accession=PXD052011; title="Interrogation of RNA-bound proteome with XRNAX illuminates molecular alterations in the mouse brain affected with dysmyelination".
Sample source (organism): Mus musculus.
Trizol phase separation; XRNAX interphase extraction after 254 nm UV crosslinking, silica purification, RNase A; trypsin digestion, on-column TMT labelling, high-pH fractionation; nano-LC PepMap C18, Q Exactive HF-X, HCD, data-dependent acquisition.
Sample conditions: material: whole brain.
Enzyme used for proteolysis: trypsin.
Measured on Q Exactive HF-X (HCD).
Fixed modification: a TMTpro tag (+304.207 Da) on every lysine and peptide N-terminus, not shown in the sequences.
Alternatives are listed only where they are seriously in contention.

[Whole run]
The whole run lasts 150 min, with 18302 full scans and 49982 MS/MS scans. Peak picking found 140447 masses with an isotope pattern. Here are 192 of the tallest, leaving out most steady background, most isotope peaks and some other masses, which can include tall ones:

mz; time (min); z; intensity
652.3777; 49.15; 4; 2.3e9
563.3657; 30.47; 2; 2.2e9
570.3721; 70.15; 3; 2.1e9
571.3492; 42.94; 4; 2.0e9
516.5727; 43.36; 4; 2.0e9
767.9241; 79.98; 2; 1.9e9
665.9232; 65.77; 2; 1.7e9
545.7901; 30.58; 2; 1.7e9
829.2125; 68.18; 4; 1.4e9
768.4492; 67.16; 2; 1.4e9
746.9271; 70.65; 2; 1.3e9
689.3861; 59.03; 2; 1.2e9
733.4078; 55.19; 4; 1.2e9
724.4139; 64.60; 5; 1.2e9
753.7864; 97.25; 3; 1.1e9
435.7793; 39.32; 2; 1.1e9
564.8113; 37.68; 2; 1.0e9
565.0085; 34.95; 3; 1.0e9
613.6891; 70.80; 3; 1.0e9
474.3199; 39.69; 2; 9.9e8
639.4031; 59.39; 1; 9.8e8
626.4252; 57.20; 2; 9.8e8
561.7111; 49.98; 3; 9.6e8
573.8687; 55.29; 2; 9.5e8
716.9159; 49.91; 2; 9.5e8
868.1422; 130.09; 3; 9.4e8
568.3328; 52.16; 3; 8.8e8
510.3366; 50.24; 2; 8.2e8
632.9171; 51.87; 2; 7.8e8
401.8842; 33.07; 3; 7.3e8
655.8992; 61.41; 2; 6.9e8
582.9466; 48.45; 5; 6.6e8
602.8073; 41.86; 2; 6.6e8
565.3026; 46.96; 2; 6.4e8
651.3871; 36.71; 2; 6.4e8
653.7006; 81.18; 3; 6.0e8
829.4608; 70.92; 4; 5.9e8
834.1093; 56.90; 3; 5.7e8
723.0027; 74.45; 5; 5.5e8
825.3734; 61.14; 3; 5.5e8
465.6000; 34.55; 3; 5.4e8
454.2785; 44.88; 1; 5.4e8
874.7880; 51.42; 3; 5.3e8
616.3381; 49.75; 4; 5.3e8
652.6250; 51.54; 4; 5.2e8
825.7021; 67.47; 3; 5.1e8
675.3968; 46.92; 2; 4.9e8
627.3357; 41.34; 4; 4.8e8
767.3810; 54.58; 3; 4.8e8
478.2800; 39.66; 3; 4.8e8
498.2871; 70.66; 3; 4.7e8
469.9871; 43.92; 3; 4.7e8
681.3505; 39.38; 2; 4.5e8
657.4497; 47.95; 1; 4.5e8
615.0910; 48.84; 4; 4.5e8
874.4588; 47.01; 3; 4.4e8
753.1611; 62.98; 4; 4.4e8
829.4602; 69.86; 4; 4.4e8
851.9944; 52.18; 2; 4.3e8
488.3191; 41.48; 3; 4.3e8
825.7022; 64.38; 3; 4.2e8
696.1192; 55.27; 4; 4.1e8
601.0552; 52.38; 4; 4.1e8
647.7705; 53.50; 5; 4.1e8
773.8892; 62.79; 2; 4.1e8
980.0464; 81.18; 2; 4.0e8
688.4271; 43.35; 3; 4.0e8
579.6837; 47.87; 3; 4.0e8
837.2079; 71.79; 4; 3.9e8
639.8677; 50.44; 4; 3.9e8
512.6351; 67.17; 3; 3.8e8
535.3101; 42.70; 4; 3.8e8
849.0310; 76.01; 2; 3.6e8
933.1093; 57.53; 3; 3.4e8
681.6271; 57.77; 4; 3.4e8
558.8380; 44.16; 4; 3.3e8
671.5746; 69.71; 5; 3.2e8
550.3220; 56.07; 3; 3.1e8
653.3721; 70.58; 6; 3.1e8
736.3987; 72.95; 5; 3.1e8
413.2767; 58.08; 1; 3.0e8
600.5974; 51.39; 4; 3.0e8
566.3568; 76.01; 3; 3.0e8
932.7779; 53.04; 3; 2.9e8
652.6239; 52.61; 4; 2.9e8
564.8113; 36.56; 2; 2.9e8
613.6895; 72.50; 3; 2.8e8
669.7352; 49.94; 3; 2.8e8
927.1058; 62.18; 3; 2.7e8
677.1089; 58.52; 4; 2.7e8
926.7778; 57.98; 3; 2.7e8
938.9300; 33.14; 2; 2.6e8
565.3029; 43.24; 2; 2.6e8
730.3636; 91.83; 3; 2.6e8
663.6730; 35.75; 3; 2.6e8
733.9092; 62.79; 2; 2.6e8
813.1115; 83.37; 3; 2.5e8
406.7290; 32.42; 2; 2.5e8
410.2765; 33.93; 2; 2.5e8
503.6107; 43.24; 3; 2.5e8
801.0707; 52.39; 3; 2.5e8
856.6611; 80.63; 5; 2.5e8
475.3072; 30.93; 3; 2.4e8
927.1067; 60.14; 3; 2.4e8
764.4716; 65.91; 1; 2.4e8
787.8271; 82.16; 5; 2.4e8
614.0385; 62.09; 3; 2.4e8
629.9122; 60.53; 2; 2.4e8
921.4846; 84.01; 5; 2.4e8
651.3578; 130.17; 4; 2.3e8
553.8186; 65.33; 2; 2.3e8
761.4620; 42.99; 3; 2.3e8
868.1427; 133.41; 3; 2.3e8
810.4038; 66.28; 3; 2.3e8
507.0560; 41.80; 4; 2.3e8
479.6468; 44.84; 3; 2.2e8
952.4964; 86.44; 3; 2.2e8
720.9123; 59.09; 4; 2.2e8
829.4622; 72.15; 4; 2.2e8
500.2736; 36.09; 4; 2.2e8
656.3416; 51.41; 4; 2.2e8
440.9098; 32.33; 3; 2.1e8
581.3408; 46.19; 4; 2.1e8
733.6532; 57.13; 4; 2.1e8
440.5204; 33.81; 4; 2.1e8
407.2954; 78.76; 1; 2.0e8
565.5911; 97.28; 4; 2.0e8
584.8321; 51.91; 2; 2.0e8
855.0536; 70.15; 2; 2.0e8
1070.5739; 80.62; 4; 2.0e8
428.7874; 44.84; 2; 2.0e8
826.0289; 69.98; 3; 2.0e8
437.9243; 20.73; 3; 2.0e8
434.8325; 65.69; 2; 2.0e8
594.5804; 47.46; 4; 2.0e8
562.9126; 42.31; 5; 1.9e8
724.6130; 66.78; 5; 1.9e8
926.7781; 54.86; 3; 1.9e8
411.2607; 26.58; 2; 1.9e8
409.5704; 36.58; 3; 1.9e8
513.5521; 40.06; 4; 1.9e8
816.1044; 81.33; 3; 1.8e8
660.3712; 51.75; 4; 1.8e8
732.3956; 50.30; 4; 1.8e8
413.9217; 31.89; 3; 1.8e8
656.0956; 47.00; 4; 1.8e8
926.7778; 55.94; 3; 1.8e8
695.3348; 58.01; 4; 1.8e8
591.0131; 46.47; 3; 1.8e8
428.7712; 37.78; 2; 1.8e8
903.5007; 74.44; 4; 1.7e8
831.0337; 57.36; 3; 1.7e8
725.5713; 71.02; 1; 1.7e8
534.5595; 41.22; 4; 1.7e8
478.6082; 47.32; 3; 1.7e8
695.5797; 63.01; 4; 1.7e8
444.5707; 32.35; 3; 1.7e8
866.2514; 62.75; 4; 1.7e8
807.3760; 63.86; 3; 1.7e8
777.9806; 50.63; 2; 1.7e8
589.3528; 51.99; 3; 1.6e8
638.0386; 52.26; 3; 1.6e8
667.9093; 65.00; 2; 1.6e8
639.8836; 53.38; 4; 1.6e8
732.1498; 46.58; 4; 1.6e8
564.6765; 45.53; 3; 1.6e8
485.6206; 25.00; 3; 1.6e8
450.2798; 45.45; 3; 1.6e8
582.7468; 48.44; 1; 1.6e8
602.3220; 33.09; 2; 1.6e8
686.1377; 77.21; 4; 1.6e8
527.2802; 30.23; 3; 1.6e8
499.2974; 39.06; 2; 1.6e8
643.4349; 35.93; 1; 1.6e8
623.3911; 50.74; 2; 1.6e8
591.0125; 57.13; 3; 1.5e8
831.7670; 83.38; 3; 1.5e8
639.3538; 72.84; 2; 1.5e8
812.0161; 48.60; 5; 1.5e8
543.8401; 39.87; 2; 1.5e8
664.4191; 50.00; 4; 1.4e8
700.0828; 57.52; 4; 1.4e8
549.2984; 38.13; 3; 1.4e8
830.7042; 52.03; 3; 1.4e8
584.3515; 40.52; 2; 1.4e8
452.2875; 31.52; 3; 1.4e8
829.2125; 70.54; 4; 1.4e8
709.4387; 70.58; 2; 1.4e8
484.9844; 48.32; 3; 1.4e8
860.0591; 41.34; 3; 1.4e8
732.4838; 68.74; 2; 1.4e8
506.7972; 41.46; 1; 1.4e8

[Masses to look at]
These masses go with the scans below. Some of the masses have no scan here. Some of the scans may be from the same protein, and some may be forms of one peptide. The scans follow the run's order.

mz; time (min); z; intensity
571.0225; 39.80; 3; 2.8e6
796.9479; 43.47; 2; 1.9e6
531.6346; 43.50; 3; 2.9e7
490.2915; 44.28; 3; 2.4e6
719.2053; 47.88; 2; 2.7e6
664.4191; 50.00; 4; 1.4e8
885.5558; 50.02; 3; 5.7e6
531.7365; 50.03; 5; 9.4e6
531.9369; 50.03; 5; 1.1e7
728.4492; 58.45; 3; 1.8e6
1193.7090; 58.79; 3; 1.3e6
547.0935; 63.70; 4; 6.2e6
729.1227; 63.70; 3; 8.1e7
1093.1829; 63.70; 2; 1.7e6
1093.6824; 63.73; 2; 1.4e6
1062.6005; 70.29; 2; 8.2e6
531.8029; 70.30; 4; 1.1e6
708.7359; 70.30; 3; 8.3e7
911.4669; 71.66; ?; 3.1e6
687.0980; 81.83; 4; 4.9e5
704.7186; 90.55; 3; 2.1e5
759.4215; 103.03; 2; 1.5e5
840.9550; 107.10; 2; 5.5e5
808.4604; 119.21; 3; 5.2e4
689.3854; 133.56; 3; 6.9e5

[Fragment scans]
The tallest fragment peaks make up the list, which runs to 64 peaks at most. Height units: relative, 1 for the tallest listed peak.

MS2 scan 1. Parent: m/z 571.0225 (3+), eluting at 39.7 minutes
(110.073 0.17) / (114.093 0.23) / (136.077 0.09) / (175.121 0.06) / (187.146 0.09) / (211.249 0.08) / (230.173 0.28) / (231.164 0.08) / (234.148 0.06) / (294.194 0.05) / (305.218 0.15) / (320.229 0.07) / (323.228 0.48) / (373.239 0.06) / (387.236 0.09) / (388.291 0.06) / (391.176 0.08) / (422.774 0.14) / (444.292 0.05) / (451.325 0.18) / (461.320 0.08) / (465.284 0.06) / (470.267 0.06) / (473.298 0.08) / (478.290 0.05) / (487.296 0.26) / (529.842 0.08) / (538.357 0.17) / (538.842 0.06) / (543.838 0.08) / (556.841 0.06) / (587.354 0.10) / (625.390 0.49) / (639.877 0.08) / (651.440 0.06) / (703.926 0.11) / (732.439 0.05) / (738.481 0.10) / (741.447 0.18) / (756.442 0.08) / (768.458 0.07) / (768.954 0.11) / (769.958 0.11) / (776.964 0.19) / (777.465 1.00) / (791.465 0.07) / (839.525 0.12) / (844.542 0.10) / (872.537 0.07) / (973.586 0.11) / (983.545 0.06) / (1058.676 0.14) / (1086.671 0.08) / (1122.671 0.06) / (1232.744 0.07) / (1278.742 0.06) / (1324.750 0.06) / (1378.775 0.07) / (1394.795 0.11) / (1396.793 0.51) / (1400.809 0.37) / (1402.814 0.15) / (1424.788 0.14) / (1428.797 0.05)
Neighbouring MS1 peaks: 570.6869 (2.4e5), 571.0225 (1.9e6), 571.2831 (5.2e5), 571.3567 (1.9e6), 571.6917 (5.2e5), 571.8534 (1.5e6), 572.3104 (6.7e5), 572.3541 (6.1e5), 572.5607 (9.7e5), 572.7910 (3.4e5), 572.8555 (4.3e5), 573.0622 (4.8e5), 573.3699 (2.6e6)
Suggested sequence: RQPSVTISSK (confident)
Protein: Neurofilament medium polypeptide (Nefm, P08553)
Ion assignments: 231.164 [b1(2+)], 305.218 [tag ion], 387.236 [b4(2+)], 451.325 [y1], 461.320 [b1], 478.290 [b6-H2O(2+)], 487.296 [b6(2+)], 538.357 [y2], 543.838 [b7(2+)], 587.354 [b8(2+)], 625.390 [y3], 738.481 [y4], 756.442 [b4-NH3], 839.525 [y5], 844.542 [a5], 872.537 [b5], 973.586 [b6], 1058.676 [a7], 1086.671 [b7], 1122.671 [y8]

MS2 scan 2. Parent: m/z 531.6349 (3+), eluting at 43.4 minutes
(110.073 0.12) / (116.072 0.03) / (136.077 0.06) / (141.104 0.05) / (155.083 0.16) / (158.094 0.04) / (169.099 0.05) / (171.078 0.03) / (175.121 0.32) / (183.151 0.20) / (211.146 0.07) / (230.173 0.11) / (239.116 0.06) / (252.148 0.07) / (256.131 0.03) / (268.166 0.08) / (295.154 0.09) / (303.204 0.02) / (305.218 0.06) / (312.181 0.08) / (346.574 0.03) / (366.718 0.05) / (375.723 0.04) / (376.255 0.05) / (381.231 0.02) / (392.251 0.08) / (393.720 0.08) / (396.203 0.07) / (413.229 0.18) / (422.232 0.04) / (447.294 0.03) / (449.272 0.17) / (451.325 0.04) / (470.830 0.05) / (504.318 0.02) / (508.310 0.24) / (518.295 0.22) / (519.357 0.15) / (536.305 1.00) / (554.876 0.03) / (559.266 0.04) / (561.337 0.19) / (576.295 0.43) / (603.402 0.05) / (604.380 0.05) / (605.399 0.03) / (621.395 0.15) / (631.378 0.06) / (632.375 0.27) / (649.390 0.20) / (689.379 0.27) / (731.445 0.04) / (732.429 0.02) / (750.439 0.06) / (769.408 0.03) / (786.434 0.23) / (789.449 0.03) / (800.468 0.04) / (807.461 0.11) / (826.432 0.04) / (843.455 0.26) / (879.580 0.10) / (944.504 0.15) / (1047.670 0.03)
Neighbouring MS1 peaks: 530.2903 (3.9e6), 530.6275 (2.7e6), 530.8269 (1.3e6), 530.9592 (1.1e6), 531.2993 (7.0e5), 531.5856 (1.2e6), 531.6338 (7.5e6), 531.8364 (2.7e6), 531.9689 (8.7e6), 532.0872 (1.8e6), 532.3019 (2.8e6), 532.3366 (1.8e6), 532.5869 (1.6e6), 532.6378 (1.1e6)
Suggested sequence: SGSITGPLYTHR (confident)
Protein: Neurofilament medium polypeptide (Nefm, P08553)
Ion assignments: 110.073 [H immonium], 136.077 [Y immonium], 155.083 [GP internal], 158.094 [y1-NH3], 175.121 [y1], 183.151 [PL-CO internal], 211.146 [PL internal], 239.116 [TH internal], 256.131 [TGP internal], 268.166 [GPL internal], 295.154 [y2-NH3], 305.218 [tag ion], 312.181 [y2], 392.251 [b1], 393.720 [y6(2+)], 396.203 [y3-NH3], 413.229 [y3], 422.232 [y7(2+)], 449.272 [b2], 508.310 [a3], 518.295 [b3-H2O], 536.305 [b3], 559.266 [y4-NH3], 576.295 [y4], 621.395 [a4], 631.378 [b4-H2O], 649.390 [b4], 689.379 [y5], 732.429 [b5-H2O], 750.439 [b5], 769.408 [y6-NH3], 786.434 [y6], 789.449 [b6-H2O], 807.461 [b6], 826.432 [y7-NH3], 843.455 [y7], 944.504 [y8]

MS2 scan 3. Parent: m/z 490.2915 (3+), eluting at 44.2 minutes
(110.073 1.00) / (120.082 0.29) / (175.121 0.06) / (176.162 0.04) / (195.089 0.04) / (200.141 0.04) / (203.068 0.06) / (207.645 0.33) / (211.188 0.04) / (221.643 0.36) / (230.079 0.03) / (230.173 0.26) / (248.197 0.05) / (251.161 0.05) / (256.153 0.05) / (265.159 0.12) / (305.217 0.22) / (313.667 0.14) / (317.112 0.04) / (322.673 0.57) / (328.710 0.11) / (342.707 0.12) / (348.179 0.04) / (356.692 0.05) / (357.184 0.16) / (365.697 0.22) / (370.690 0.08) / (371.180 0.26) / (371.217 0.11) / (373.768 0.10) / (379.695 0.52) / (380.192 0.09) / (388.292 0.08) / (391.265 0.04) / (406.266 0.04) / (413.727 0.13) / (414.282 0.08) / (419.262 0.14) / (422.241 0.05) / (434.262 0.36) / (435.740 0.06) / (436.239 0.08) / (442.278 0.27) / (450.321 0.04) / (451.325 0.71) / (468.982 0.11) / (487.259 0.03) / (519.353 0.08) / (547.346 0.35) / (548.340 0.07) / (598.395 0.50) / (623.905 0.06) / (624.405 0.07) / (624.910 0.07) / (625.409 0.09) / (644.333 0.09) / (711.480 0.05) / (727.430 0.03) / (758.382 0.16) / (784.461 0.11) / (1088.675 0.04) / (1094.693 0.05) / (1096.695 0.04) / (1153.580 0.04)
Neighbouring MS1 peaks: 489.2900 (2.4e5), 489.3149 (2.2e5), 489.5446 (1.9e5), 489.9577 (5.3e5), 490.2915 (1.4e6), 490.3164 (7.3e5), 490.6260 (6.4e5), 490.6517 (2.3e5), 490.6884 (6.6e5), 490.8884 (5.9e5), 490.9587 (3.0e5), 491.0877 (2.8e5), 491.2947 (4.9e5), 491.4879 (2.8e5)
Suggested sequence: HSDNLFK (fairly confident)
Protein: Syndecan-2 (Sdc2, P43407)
Ion assignments: 110.073 [H immonium], 120.082 [F immonium], 203.068 [SD internal], 221.643 [b1(2+)], 230.079 [DN internal], 256.153 [b2-H2O(2+)], 265.159 [b2(2+)], 305.217 [tag ion], 313.667 [b3-H2O(2+)], 317.112 [SDN internal], 322.673 [b3(2+)], 370.690 [b4-H2O(2+)], 371.180 [b4-NH3(2+)], 379.695 [b4(2+)], 414.282 [a1], 436.239 [b5(2+)], 442.278 [b1], 451.325 [y1], 598.395 [y2], 644.333 [b3], 711.480 [y3], 758.382 [b4]

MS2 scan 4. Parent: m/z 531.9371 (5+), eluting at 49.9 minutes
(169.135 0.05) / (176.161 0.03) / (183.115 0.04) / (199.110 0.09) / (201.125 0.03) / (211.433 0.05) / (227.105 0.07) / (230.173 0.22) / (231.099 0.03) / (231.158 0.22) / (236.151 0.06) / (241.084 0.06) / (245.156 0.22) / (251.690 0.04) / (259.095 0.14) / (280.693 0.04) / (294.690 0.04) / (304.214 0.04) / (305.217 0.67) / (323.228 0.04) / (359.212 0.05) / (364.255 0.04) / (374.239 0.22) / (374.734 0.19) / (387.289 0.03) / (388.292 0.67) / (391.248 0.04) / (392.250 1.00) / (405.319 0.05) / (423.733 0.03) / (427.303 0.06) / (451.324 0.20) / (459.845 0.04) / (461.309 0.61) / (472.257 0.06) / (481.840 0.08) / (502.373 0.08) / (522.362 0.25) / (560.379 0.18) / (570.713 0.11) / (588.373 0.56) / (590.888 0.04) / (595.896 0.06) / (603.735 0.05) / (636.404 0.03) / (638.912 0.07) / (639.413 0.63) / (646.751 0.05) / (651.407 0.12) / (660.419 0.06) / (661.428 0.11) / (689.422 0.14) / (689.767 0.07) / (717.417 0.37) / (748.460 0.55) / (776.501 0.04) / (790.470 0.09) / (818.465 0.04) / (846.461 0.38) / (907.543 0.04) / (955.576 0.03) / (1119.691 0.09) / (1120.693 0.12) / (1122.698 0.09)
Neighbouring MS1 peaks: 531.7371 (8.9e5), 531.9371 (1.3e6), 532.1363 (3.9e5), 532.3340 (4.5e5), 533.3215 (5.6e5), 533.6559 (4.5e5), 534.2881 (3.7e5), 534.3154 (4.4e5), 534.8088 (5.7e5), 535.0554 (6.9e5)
Suggested sequence: SPVEEVKPKPEAK as its M+1 isotope (confident)
Protein: Neurofilament medium polypeptide (Nefm, P08553)
Ion assignments: 199.110 [PE-CO internal], 227.105 [PE internal], 231.099 [EE-CO internal], 241.084 [EE-H2O internal], 259.095 [EE internal], 305.217 [tag ion], 364.255 [a1], 374.734 [y4(2+)], 392.250 [b1], 451.324 [y1], 461.309 [a2], 522.362 [y2], 560.379 [a3], 570.713 [y7(3+)], 588.373 [b3], 590.888 [y5(2+)], 603.735 [y8(3+)], 636.404 [b9(3+)], 639.413 [y6(2+)], 646.751 [y9(3+)], 651.407 [y3], 661.428 [EVK internal], 689.422 [b7(2+)], 689.767 [y10(3+)], 717.417 [b4], 748.460 [y4], 790.470 [EEVK internal], 818.465 [a5], 846.461 [b5]

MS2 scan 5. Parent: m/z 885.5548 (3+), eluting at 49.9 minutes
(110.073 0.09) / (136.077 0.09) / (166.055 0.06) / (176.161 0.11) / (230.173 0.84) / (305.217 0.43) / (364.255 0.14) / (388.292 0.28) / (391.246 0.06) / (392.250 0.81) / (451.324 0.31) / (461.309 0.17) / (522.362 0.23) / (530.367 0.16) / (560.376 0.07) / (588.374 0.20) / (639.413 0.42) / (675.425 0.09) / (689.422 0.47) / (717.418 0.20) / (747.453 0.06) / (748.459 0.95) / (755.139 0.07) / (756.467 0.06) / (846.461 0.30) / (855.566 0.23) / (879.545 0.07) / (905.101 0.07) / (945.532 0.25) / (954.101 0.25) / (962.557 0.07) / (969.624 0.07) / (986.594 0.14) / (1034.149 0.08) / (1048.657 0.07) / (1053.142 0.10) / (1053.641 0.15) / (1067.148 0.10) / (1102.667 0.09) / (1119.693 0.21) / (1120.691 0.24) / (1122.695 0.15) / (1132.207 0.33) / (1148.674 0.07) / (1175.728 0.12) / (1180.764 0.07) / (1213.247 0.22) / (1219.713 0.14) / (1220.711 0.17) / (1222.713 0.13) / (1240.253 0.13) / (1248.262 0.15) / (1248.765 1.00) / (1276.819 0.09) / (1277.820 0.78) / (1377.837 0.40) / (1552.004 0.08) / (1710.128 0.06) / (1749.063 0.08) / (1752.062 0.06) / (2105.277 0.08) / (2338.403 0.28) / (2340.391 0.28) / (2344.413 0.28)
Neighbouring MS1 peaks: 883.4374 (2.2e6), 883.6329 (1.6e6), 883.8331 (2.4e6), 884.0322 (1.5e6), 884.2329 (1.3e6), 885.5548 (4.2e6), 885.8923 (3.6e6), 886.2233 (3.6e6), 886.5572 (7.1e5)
Suggested sequence: SPVEEVKPKPEAK (confident)
Protein: Neurofilament medium polypeptide (Nefm, P08553)
Ion assignments: 305.217 [tag ion], 364.255 [a1], 392.250 [b1], 451.324 [y1], 461.309 [a2], 522.362 [y2], 530.367 [KP internal], 560.376 [a3], 588.374 [b3], 639.413 [y6(2+)], 689.422 [b7(2+)], 717.418 [b4], 748.459 [y4], 755.139 [y12(3+)], 756.467 [PKPE internal], 846.461 [b5], 855.566 [y7(2+)], 879.545 [precursor-H2O(3+)], 905.101 [y8(2+)], 945.532 [b6], 954.101 [b9(2+)], 969.624 [y9(2+)], 986.594 [PVEEVK internal], 1034.149 [y10(2+)], 1067.148 [b11(2+)], 1102.667 [b12(2+)], 1132.207 [y12(2+)], 1180.764 [y5], 1277.820 [y6], 1377.837 [b7], 1710.128 [y7]

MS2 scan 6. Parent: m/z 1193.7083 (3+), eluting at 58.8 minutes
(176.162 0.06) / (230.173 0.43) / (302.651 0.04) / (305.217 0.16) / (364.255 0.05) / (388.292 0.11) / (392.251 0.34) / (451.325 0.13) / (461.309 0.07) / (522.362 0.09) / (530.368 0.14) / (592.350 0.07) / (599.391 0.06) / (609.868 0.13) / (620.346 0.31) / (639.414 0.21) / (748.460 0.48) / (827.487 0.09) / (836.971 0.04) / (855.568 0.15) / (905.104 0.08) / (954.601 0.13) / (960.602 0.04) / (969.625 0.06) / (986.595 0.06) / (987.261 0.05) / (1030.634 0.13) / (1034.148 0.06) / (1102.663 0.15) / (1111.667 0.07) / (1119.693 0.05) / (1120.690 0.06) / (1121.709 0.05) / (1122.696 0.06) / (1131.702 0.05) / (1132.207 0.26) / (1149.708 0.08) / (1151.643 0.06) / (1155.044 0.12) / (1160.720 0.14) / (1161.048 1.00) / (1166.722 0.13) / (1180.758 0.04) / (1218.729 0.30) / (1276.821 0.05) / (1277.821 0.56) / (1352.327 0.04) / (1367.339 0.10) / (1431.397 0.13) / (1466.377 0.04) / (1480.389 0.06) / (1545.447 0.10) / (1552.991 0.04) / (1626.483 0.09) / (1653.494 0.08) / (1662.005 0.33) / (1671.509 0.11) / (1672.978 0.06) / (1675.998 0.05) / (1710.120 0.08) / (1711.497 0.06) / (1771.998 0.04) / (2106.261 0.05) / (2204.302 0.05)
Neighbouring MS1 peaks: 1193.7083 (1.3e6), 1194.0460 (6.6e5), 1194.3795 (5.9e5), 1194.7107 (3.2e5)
Against scan 5, this peptide measures about 924.46 Da heavier. The peaks in common include that scan's y6, y6(2+), y7, y7(2+), y8(2+), y9(2+), y10(2+) and y12(2+). Moved by the same mass, divided by the ion's charge: scan 5's b7(2+) to 1151.643 (b12(2+) here).
Suggested sequence: SPMPKS(ph)PVEEVKPKPEAK (confident)
Protein: Neurofilament medium polypeptide (Nefm, P08553)
Ion assignments: 305.217 [tag ion], 364.255 [a1], 392.251 [b1], 451.325 [y1], 461.309 [a2], 522.362 [y2], 530.368 [PK internal], 592.350 [a3], 609.868 [b6-H3PO4(2+)], 620.346 [b3], 639.414 [y6(2+)], 748.460 [y4], 836.971 [b10-H3PO4(2+)], 855.568 [y7(2+)], 905.104 [y8(2+)], 969.625 [y9(2+)], 986.595 [PVEEVK internal], 987.261 [y15(3+)], 1034.148 [y10(2+)], 1102.663 [b12-H3PO4(2+)], 1121.709 [a5], 1131.702 [b5-H2O], 1132.207 [y12(2+)], 1149.708 [b5], 1151.643 [b12(2+)], 1161.048 [precursor-H3PO4(3+)], 1166.722 [y13-H3PO4(2+)], 1180.758 [y5], 1218.729 [b6-H3PO4], 1277.821 [y6], 1367.339 [b14-H3PO4(2+)], 1431.397 [y15-H3PO4(2+)], 1480.389 [y15(2+)], 1545.447 [y17-H3PO4(2+)], 1710.120 [y7], 1771.998 [b11-H3PO4], 2204.302 [b12-H3PO4]

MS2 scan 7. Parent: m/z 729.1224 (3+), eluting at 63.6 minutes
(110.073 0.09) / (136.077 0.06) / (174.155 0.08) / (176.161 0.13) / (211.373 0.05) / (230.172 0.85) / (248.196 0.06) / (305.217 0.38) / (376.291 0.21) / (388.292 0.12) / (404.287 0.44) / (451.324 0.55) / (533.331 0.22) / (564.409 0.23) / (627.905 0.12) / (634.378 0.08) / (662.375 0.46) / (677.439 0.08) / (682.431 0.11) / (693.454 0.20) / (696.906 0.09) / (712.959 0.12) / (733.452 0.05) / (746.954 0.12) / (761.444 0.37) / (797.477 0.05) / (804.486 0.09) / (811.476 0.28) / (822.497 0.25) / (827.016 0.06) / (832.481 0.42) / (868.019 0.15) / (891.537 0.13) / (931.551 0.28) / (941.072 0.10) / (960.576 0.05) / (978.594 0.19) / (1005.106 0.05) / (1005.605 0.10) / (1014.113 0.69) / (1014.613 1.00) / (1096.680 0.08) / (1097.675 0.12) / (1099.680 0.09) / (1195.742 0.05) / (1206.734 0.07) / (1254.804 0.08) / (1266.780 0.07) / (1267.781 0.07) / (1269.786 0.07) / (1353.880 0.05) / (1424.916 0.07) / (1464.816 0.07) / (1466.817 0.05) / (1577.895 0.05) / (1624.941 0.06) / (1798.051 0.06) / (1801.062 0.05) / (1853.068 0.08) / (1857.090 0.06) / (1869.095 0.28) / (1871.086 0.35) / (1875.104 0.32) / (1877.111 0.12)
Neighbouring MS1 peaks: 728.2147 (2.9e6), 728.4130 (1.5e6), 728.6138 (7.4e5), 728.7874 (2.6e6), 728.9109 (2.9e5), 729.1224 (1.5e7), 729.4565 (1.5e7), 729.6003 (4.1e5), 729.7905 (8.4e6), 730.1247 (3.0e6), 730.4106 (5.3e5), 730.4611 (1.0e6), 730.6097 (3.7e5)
Suggested sequence: VEEVAVKEEIK (confident)
Protein: Neurofilament medium polypeptide (Nefm, P08553)
Ion assignments: 305.217 [tag ion], 376.291 [a1], 404.287 [b1], 451.324 [y1], 533.331 [b2], 564.409 [y2], 627.905 [y5(2+)], 634.378 [a3], 662.375 [b3], 677.439 [y6(2+)], 682.431 [b7(2+)], 693.454 [y3], 712.959 [y7(2+)], 733.452 [a4], 746.954 [b8(2+)], 761.444 [b4], 804.486 [y4-H2O], 811.476 [b9(2+)], 822.497 [y4], 827.016 [y9(2+)], 832.481 [b5], 868.019 [b10(2+)], 891.537 [y10(2+)], 931.551 [b6], 1254.804 [y5], 1353.880 [y6], 1424.916 [y7]

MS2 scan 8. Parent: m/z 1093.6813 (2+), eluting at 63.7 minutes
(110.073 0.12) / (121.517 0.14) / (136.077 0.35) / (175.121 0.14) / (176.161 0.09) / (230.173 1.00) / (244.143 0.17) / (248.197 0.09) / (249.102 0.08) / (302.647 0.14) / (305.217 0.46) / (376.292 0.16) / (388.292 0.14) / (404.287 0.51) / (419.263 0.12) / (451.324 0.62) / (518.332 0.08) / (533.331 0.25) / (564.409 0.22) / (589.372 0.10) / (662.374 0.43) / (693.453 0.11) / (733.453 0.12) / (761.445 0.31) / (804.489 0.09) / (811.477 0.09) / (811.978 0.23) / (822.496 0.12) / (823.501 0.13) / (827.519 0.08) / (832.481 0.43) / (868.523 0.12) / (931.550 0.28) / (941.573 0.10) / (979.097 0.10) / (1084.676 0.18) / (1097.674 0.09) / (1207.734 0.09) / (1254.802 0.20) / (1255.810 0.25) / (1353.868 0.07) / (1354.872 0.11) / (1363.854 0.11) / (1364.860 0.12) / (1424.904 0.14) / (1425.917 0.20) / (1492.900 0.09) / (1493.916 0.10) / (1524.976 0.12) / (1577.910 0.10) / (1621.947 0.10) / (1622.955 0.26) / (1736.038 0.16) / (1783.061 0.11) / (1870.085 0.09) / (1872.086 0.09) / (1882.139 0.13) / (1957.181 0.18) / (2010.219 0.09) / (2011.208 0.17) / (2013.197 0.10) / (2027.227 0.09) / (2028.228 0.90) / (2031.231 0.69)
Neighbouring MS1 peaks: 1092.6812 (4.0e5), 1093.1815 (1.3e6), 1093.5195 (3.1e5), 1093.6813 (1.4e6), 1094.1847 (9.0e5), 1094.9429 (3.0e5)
Suggested sequence: VEEVAVKEEIK as its M+1 isotope (confident)
Protein: Neurofilament medium polypeptide (Nefm, P08553)
Ion assignments: 305.217 [tag ion], 376.292 [a1], 404.287 [b1], 451.324 [y1], 533.331 [b2], 564.409 [y2], 662.374 [b3], 693.453 [y3], 733.453 [a4], 761.445 [b4], 804.489 [y4-H2O], 811.477 [b9(2+)], 811.978 [b9(2+)+i], 822.496 [y4], 823.501 [y4+i], 832.481 [b5], 931.550 [b6], 1254.802 [y5], 1255.810 [y5+i], 1353.868 [y6], 1354.872 [y6+i], 1363.854 [b7], 1364.860 [b7+i], 1424.904 [y7], 1425.917 [y7+i], 1492.900 [b8], 1493.916 [b8+i], 1621.947 [b9], 1622.955 [b9+i]

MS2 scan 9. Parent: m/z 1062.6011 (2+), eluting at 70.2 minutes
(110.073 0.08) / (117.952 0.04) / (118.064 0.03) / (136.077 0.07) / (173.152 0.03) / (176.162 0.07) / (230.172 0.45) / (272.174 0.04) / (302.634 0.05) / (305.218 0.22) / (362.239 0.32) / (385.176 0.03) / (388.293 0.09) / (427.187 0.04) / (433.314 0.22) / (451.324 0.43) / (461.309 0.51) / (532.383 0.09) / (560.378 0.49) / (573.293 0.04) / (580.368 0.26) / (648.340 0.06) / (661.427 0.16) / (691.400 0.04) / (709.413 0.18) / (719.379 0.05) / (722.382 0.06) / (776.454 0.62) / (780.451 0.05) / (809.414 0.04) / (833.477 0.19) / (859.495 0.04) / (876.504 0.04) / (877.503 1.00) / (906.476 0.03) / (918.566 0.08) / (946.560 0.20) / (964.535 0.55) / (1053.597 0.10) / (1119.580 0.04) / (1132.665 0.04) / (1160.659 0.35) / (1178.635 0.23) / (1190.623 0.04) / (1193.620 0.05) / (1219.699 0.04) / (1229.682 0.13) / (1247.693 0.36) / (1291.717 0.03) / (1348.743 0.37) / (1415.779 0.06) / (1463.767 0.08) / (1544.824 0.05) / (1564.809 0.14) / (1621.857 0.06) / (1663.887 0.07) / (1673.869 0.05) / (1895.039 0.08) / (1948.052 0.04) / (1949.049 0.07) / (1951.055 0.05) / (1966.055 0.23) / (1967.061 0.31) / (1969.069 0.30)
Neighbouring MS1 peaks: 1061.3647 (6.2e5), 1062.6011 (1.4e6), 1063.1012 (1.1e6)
Suggested sequence: GVVTN(deam)GLDVSPAEEK (confident)
Protein: Neurofilament medium polypeptide (Nefm, P08553)
Ion assignments: 305.218 [tag ion], 362.239 [b1], 385.176 [SPAE internal], 427.187 [PAEE internal], 433.314 [a2], 451.324 [y1], 461.309 [b2], 532.383 [a3], 560.378 [b3], 580.368 [y2], 661.427 [b4], 691.400 [y3-H2O], 709.413 [y3], 776.454 [b5], 780.451 [y4], 833.477 [b6], 859.495 [y5-H2O], 877.503 [y5], 918.566 [a7], 946.560 [b7], 964.535 [y6], 1053.597 [precursor-H2O(2+)], 1132.665 [a9], 1160.659 [b9], 1178.635 [y8], 1219.699 [a10], 1229.682 [b10-H2O], 1247.693 [b10], 1291.717 [y9], 1348.743 [y10], 1415.779 [b12], 1463.767 [y11], 1544.824 [b13], 1564.809 [y12], 1663.887 [y13], 1673.869 [b14]

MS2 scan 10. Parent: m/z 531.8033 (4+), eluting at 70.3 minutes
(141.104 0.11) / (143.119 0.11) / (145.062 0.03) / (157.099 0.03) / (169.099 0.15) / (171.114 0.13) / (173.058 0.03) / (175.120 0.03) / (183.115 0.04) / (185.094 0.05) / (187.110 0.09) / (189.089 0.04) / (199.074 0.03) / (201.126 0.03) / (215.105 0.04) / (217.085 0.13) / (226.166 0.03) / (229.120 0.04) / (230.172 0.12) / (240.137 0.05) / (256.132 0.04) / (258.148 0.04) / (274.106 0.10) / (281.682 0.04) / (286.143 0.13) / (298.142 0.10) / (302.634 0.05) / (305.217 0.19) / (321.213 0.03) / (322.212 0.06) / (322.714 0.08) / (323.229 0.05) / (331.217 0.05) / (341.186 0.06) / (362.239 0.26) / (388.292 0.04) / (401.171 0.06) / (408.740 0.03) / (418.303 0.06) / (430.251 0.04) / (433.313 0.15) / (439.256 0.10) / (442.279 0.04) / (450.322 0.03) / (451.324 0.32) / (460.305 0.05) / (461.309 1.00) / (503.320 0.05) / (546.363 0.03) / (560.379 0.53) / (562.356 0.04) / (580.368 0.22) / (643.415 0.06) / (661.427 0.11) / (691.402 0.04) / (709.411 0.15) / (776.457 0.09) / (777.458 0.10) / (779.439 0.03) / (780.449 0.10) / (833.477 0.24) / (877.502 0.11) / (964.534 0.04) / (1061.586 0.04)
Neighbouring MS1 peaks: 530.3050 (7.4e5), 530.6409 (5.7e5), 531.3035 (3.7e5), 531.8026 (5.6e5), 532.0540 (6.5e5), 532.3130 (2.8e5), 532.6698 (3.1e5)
Same neutral mass as scan 9, in a different charge state and at about the same time. Recurring here: scan 9's b5, b6, y1, y2, y3, y4, y5 and y6.
Suggested sequence: GVVTN(deam)GLDVSPAEEK (confident)
Protein: Neurofilament medium polypeptide (Nefm, P08553)
Ion assignments: 141.104 [PA-CO internal], 143.119 [GL-CO internal], 145.062 [N(deam)G-CO internal], 157.099 [SP-CO internal], 169.099 [PA internal], 171.114 [GL internal], 173.058 [N(deam)G internal], 183.115 [VT-H2O internal], 185.094 [SP internal], 187.110 [VS internal], 189.089 [TN(deam)-CO internal], 199.074 [TN(deam)-H2O internal], 201.126 [VT internal], 215.105 [DV internal], 217.085 [TN(deam) internal], 226.166 [y1(2+)], 229.120 [LD internal], 256.132 [SPA internal], 274.106 [TN(deam)G internal], 281.682 [y2-H2O(2+)], 286.143 [N(deam)GL internal], 298.142 [PAE internal], 305.217 [tag ion], 362.239 [b1], 401.171 [N(deam)GLD internal], 430.251 [y5-H2O(2+)], 433.313 [a2], 439.256 [y5(2+)], 451.324 [y1], 461.309 [b2], 560.379 [b3], 562.356 [y2-H2O], 580.368 [y2], 643.415 [b4-H2O], 661.427 [b4], 691.402 [y3-H2O], 709.411 [y3], 776.457 [b5], 780.449 [y4], 833.477 [b6], 877.502 [y5], 964.534 [y6], 1061.586 [b8]

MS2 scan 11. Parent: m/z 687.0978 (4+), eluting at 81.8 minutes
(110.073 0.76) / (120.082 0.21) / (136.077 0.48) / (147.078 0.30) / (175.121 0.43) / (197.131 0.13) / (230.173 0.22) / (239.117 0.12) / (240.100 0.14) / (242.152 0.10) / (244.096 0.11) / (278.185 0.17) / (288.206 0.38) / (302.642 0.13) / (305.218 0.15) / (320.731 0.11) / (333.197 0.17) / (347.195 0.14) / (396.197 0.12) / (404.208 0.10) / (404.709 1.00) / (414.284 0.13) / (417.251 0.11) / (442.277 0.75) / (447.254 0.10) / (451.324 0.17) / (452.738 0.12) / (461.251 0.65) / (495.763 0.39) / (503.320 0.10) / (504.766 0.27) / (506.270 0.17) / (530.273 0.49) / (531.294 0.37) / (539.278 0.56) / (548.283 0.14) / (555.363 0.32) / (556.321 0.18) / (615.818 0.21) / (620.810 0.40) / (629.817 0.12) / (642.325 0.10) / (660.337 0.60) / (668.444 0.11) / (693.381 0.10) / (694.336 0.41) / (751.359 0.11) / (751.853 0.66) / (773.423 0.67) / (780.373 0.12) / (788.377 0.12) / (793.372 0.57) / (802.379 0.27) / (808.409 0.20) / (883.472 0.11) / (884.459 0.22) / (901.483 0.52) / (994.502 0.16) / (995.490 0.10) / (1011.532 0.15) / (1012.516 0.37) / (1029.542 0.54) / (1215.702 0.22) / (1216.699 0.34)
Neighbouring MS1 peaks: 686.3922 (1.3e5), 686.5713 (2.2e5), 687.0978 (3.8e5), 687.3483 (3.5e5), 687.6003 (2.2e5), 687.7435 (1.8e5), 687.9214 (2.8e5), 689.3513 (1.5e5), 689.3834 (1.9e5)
Suggested sequence: HNHDLSSYQ(deam)DTIQQLENELR (confident)
Protein: Neurofilament medium polypeptide (Nefm, P08553)
Ion assignments: 110.073 [H immonium], 136.077 [Y immonium], 175.121 [y1], 242.152 [IQ internal], 244.096 [EN internal], 288.206 [y2], 305.218 [tag ion], 347.195 [b3(2+)], 396.197 [b4-NH3(2+)], 404.709 [b4(2+)], 414.284 [a1], 417.251 [y3], 442.277 [b1], 452.738 [b5-NH3(2+)], 461.251 [b5(2+)], 495.763 [b6-H2O(2+)], 504.766 [b6(2+)], 506.270 [y8-H2O(2+)], 531.294 [y4], 539.278 [b7-H2O(2+)], 548.283 [b7(2+)], 556.321 [b2], 620.810 [b8-H2O(2+)], 629.817 [b8(2+)], 642.325 [y5-H2O], 660.337 [y5], 693.381 [b3], 694.336 [b9(2+)], 751.853 [b10(2+)], 773.423 [y6], 793.372 [b11-H2O(2+)], 802.379 [b11(2+)], 808.409 [b4], 883.472 [y7-H2O], 884.459 [y7-NH3], 901.483 [y7], 1011.532 [y8-H2O], 1012.516 [y8-NH3], 1029.542 [y8]

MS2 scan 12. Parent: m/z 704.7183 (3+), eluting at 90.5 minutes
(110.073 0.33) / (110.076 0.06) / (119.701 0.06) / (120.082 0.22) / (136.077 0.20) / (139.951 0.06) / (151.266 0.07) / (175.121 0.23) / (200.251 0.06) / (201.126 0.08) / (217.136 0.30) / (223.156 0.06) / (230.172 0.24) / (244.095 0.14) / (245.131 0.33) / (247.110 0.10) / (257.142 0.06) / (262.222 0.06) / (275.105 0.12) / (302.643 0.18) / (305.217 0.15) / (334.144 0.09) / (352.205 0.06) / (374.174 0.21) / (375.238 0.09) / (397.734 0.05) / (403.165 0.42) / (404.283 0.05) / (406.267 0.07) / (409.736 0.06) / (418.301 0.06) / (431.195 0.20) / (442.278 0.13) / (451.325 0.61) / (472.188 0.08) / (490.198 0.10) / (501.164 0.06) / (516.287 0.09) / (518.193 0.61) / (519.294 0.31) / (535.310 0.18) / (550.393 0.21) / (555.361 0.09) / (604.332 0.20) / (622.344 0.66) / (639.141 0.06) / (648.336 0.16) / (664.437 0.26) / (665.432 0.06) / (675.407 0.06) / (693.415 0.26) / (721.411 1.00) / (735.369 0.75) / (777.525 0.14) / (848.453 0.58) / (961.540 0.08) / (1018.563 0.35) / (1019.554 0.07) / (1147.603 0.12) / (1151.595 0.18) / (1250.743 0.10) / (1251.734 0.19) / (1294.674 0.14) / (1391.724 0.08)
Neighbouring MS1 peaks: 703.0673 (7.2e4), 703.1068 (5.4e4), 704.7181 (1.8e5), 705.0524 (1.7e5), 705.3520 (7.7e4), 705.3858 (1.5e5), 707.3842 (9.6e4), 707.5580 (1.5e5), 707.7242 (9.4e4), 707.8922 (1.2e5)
Suggested sequence: TESVPFEGLLSEGSSIR (confident)
Protein: Seizure 6-like protein (Sez6l, Q6P1D5)
Ion assignments: 120.082 [F immonium], 175.121 [y1], 201.126 [LS internal], 217.136 [PF-CO internal], 245.131 [PF internal], 305.217 [tag ion], 334.144 [FEG internal], 374.174 [PFE internal], 375.238 [y3], 406.267 [b1], 431.195 [PFEG internal], 519.294 [y5], 535.310 [b2], 604.332 [b3-H2O], 622.344 [b3], 648.336 [y6], 693.415 [a4], 721.411 [b4], 735.369 [y7], 848.453 [y8], 961.540 [y9], 1018.563 [y10], 1147.603 [y11], 1151.595 [b8], 1294.674 [y12], 1391.724 [y13]

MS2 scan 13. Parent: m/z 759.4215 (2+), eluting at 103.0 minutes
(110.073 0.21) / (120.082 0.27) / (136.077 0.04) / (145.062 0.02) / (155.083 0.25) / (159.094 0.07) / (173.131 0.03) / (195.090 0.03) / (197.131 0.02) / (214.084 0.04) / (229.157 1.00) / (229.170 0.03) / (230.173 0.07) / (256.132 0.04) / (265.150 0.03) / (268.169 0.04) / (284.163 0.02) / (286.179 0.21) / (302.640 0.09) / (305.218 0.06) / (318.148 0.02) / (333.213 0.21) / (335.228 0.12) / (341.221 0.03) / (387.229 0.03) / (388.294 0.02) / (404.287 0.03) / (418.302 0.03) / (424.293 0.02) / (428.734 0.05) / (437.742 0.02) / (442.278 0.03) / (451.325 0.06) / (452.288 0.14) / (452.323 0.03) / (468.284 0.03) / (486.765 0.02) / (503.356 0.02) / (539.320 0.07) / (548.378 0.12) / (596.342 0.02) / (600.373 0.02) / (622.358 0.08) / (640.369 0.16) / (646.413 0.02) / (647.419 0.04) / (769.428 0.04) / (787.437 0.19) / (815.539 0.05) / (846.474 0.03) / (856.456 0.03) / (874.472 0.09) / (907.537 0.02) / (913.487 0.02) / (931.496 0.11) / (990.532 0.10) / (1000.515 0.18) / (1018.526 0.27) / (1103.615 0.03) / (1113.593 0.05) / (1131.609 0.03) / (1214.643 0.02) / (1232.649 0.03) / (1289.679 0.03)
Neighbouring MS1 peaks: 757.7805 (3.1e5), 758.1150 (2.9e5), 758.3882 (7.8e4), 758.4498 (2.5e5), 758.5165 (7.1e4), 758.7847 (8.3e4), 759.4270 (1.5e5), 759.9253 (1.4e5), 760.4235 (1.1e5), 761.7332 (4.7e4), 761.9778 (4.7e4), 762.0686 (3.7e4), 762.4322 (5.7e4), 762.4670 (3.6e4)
Suggested sequence: FSTFSGSITGPL (confident)
Protein: Neurofilament medium polypeptide (Nefm, P08553)
Ion assignments: 120.082 [F immonium], 145.062 [SG internal], 155.083 [GP internal], 229.157 [y2], 256.132 [TGP internal], 268.169 [y3-H2O], 286.179 [y3], 305.218 [tag ion], 387.229 [y4], 424.293 [a1], 452.288 [b1], 539.320 [b2], 622.358 [b3-H2O], 640.369 [b3], 769.428 [b4-H2O], 787.437 [b4], 846.474 [a5], 856.456 [b5-H2O], 874.472 [b5], 913.487 [b6-H2O], 931.496 [b6], 990.532 [a7], 1000.515 [b7-H2O], 1018.526 [b7], 1103.615 [a8], 1113.593 [b8-H2O], 1131.609 [b8], 1214.643 [b9-H2O], 1289.679 [b10]

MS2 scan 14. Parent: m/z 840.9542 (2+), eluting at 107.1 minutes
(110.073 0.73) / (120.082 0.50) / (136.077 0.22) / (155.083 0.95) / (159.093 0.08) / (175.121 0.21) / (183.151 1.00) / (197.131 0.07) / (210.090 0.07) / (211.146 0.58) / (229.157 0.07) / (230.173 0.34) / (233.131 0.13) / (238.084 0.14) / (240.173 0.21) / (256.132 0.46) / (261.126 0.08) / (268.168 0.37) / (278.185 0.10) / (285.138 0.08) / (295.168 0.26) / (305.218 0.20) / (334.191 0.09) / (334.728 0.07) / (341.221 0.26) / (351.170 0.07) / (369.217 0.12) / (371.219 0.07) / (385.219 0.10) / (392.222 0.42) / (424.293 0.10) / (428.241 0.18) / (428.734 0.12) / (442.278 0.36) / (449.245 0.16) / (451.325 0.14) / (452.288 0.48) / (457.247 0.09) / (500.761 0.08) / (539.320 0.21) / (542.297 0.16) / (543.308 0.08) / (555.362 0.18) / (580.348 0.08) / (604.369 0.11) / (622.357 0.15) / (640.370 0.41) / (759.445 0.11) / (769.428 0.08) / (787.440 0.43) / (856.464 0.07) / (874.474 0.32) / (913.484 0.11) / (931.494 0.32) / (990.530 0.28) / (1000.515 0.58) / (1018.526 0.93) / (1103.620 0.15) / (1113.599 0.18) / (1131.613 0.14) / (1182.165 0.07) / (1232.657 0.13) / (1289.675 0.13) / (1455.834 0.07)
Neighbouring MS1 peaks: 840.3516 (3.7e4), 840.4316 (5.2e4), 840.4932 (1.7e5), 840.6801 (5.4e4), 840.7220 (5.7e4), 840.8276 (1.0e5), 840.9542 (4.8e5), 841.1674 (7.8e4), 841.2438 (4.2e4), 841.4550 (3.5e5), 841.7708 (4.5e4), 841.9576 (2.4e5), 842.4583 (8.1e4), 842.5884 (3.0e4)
Relative to scan 13, the neutral mass is about 163.07 Da heavier. Shared peaks include that scan's b2, b3, b4, b5, b6, b7, b8 and b10. Moved by the same mass: scan 13's y2 to 392.222 (y3 here), y3 to 449.245 (y4 here).
Suggested sequence: FSTFSGSITGPLY (confident)
Protein: Neurofilament medium polypeptide (Nefm, P08553)
Ion assignments: 120.082 [F immonium], 136.077 [Y immonium], 155.083 [GP internal], 183.151 [PL-CO internal], 211.146 [PL internal], 256.132 [TGP internal], 268.168 [GPL internal], 295.168 [y2], 305.218 [tag ion], 369.217 [ITGP internal], 392.222 [y3], 424.293 [a1], 449.245 [y4], 452.288 [b1], 539.320 [b2], 622.357 [b3-H2O], 640.370 [b3], 759.445 [a4], 769.428 [b4-H2O], 787.440 [b4], 856.464 [b5-H2O], 874.474 [b5], 913.484 [b6-H2O], 931.494 [b6], 990.530 [a7], 1000.515 [b7-H2O], 1018.526 [b7], 1103.620 [a8], 1113.599 [b8-H2O], 1131.613 [b8], 1232.657 [b9], 1289.675 [b10]

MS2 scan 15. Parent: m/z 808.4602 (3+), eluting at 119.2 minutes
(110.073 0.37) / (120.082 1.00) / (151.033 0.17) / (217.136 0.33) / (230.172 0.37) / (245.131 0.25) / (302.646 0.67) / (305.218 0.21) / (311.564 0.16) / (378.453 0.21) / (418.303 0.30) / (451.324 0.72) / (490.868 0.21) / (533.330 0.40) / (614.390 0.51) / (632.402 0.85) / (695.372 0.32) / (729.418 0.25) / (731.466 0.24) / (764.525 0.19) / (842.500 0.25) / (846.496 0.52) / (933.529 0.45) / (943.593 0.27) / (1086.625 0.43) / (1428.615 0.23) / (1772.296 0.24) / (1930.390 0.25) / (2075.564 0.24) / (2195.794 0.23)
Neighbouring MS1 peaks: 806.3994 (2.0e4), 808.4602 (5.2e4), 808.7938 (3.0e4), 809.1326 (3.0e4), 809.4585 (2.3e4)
Suggested sequence: LDVVDSFGTVPFLDYK (confident)
Protein: Plexin-C1 (Plxnc1, Q9QZC2)
Ion assignments: 120.082 [F immonium], 217.136 [PF-CO internal], 245.131 [PF internal], 305.218 [tag ion], 418.303 [b1], 451.324 [y1], 533.330 [b2], 614.390 [y2], 632.402 [b3], 729.418 [y3], 731.466 [b4], 842.500 [y4], 846.496 [b5], 933.529 [b6], 1086.625 [y6]

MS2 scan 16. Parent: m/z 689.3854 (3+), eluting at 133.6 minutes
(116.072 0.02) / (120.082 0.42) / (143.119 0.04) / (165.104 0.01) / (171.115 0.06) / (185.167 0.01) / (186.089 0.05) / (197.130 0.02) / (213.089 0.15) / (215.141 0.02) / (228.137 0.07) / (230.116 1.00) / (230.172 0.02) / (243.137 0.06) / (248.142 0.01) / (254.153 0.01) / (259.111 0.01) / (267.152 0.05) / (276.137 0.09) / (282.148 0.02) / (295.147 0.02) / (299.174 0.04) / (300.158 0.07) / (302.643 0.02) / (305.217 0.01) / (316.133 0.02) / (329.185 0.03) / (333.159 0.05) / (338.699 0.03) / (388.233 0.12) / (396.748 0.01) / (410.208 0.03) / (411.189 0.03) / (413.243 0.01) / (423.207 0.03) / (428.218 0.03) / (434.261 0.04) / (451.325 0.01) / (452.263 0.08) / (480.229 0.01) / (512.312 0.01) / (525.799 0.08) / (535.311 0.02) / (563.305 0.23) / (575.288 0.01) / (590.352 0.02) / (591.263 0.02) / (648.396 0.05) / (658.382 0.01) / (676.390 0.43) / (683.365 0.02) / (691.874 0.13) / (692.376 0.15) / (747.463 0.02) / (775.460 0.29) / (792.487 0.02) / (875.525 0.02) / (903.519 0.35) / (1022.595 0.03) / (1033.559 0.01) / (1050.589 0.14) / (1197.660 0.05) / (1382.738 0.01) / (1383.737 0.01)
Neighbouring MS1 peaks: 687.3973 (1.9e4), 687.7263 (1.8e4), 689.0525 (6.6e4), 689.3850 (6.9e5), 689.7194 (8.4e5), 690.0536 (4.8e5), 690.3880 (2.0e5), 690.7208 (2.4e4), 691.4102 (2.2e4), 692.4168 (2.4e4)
Suggested sequence: EEIVQFFQGLEIVPN (confident)
Protein: Heterogeneous nuclear ribonucleoprotein H3 (Hnrnph3, D3Z3N4)
Ion assignments: 120.082 [F immonium], 143.119 [GL-CO internal], 171.115 [GL internal], 186.089 [QG internal], 197.130 [VP internal], 213.089 [y2-NH3], 215.141 [EI-CO internal], 228.137 [VQ internal], 230.116 [y2], 243.137 [EI internal], 248.142 [QF-CO internal], 267.152 [FF-CO internal], 276.137 [QF internal], 282.148 [GLE-H2O internal], 295.147 [FF internal], 299.174 [QGL internal], 300.158 [GLE internal], 305.217 [tag ion], 329.185 [y3], 333.159 [FQG internal], 413.243 [GLEI internal], 423.207 [QFF internal], 428.218 [QGLE internal], 434.261 [b1], 480.229 [FFQG internal], 535.311 [a2], 563.305 [b2], 648.396 [a3], 658.382 [b3-H2O], 676.390 [b3], 747.463 [a4], 775.460 [b4], 875.525 [a5], 903.519 [b5], 1022.595 [a6], 1033.559 [b6-NH3], 1050.589 [b6], 1197.660 [b7], 1382.738 [b9], 1383.737 [b9+i]

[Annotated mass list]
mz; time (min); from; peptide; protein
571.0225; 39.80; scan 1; RQPSVTISSK; Nefm
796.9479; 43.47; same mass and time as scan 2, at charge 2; SGSITGPLYTHR; Nefm
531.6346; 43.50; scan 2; SGSITGPLYTHR; Nefm
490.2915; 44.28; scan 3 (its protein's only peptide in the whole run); HSDNLFK; Sdc2 (rests on one peptide)
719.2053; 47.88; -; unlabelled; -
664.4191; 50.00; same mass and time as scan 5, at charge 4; SPVEEVKPKPEAK; Nefm
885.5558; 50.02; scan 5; SPVEEVKPKPEAK; Nefm
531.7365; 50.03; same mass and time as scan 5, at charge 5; SPVEEVKPKPEAK; Nefm
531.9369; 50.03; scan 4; SPVEEVKPKPEAK as its M+1 isotope; Nefm
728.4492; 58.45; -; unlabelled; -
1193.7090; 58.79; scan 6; SPMPKS(ph)PVEEVKPKPEAK; Nefm
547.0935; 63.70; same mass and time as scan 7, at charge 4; VEEVAVKEEIK; Nefm
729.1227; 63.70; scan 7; VEEVAVKEEIK; Nefm
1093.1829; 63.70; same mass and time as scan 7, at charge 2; VEEVAVKEEIK; Nefm
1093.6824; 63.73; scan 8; VEEVAVKEEIK as its M+1 isotope; Nefm
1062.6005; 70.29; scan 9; GVVTN(deam)GLDVSPAEEK; Nefm
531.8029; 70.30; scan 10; GVVTN(deam)GLDVSPAEEK; Nefm
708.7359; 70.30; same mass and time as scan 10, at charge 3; GVVTN(deam)GLDVSPAEEK; Nefm
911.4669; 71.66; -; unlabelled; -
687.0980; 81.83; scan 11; HNHDLSSYQ(deam)DTIQQLENELR; Nefm
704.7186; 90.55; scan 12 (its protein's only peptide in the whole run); TESVPFEGLLSEGSSIR; Sez6l (rests on one peptide)
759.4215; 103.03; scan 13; FSTFSGSITGPL; Nefm
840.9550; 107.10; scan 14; FSTFSGSITGPLY; Nefm
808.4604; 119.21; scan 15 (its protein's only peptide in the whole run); LDVVDSFGTVPFLDYK; Plxnc1 (rests on one peptide)
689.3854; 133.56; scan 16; EEIVQFFQGLEIVPN; Hnrnph3

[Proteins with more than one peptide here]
- Scans 1, 2, 4, 5, 6, 7, 8, 9, 10, 11, 13 and 14: 9 peptides of Neurofilament medium polypeptide (Nefm, P08553). These scans cover residues 350-369, 410-434, 586-596, 605-622 and 760-774 of its 848 residues.